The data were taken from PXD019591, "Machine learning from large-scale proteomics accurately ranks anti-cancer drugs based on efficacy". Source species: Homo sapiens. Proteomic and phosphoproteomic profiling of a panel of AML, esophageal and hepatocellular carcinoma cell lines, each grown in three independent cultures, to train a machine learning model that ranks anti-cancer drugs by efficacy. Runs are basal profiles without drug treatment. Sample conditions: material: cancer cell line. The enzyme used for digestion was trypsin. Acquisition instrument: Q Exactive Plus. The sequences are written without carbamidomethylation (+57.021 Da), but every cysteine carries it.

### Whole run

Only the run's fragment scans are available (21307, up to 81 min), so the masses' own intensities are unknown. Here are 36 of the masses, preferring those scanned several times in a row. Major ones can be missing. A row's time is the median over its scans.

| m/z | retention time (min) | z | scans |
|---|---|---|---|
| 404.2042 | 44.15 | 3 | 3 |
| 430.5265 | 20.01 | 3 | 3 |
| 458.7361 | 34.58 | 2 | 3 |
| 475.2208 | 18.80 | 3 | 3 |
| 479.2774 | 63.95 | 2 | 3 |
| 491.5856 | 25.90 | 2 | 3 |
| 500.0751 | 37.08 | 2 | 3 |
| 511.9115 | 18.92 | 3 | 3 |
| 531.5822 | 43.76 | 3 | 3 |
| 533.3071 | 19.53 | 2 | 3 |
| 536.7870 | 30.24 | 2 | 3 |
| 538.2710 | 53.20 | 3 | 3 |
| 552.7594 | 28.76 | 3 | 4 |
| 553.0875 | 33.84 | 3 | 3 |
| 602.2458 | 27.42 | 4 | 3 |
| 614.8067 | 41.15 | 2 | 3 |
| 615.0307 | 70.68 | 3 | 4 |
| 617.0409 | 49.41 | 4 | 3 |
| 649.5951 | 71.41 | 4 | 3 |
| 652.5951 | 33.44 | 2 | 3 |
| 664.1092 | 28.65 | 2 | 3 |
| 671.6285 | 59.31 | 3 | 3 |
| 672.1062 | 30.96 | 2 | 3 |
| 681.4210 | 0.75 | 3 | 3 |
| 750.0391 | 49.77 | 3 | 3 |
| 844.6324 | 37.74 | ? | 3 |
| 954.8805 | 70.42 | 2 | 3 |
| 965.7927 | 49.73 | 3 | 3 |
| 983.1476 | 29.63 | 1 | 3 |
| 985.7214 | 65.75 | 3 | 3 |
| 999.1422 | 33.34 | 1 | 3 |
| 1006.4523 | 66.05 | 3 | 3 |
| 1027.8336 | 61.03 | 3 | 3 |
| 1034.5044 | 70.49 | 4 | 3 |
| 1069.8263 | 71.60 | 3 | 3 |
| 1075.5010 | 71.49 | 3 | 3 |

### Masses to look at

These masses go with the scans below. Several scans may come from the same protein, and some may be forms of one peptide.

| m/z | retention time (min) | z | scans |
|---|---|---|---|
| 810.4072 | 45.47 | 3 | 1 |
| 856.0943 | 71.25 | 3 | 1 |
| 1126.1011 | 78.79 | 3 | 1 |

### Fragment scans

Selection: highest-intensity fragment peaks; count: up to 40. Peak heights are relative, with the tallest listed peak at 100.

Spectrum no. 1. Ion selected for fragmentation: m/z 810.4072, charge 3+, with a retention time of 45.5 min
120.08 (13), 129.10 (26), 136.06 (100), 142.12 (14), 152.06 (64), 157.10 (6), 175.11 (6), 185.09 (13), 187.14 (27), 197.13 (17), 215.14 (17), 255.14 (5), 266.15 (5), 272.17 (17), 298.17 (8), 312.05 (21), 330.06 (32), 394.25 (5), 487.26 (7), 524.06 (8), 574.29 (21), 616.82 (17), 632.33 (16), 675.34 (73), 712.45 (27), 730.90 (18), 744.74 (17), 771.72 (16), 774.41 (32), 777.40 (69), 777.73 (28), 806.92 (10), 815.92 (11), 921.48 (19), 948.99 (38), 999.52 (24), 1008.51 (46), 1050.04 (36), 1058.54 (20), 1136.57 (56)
Ions assigned: 120.08: immonium F, 187.14: a2, 197.13: b2-H2O, 215.14: b2, 255.14: y2-NH3, 272.17: y2, 298.17: b3-H2O, 487.26: y4, 574.29: y5, 675.34: y6, 730.90: y14²⁺, 774.41: y7, 815.92: y16-H3PO4²⁺, 921.48: y8, 1008.51: y9, 1136.57: y11
Leading candidate: LTTTGQVTS[Phospho]PVKGASFVTSTNPR (favoured, 80%); LTTTGQVT[Phospho]SPVKGASFVTSTNPR (outside chance, 15%)
From: DNA ligase 3 (LIG3, P49916)

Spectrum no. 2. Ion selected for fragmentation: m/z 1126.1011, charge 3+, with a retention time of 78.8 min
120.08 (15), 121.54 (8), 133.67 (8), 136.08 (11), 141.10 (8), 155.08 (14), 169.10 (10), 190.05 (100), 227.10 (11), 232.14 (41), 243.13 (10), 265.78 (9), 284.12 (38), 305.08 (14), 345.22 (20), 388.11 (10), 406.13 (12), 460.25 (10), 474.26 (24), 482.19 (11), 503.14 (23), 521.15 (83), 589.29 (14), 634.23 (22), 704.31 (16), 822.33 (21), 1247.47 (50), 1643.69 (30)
Ions assigned: 120.08: immonium F, 136.08: immonium Y, 155.08: int. GP, 190.05: b1, 227.10: int. PE, 232.14: y2, 243.13: int. EL, 284.12: int. GPE, 305.08: b2, 345.22: y3, 388.11: b3-H2O, 406.13: b3, 474.26: y4, 503.14: b4-H2O, 521.15: b4, 589.29: y5, 634.23: b5, 704.31: y6, 822.33: y15-H3PO4²⁺, 1247.47: y11-H3PO4
Leading candidate: [Acetyl]-M[Oxidation]DTDLYDEFGNYIGPELDS[Phospho]DEDDDELGR (probable, 90%)
From: 116 kDa U5 small nuclear ribonucleoprotein component (EFTUD2, Q15029)

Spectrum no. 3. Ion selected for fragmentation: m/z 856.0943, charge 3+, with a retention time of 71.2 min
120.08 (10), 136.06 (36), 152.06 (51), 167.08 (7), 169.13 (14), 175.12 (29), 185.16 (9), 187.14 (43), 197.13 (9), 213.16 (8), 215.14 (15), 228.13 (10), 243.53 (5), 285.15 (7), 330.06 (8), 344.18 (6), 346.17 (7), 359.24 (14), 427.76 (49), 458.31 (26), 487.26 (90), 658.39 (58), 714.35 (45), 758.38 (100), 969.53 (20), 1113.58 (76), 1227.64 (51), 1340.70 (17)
Ions assigned: 175.12: y1, 185.16: int. LV-CO, 187.14: a2, 197.13: b2-H2O, 213.16: int. LV, 215.14: b2, 228.13: int. LN, 285.15: int. LNG, 344.18: int. TEL, 359.24: y3, 427.76: y8²⁺, 458.31: y4, 658.39: y6, 969.53: y9, 1113.58: y11, 1227.64: y12, 1340.70: y13
Leading candidate: TLS[Phospho]SSDTELLVLNGSDPVAEVAIR (outside chance, 30%); TLSSS[Phospho]DTELLVLNGSDPVAEVAIR (outside chance, 25%); TLSS[Phospho]SDTELLVLNGSDPVAEVAIR (outside chance, 25%); TLSSSDT[Phospho]ELLVLNGSDPVAEVAIR (outside chance, 10%)
From: C2 domain-containing protein 2 (C2CD2, Q9Y426)

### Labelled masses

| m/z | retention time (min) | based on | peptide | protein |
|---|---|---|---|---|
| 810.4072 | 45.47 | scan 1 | LTTTGQVTS[Phospho]PVKGASFVTSTNPR (site uncertain) | LIG3 |
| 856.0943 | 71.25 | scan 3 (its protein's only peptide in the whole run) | TLS[Phospho]SSDTELLVLNGSDPVAEVAIR (site uncertain) | C2CD2 (rests on one peptide) |
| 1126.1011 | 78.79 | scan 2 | [Acetyl]-M[Oxidation]DTDLYDEFGNYIGPELDS[Phospho]DEDDDELGR | EFTUD2 |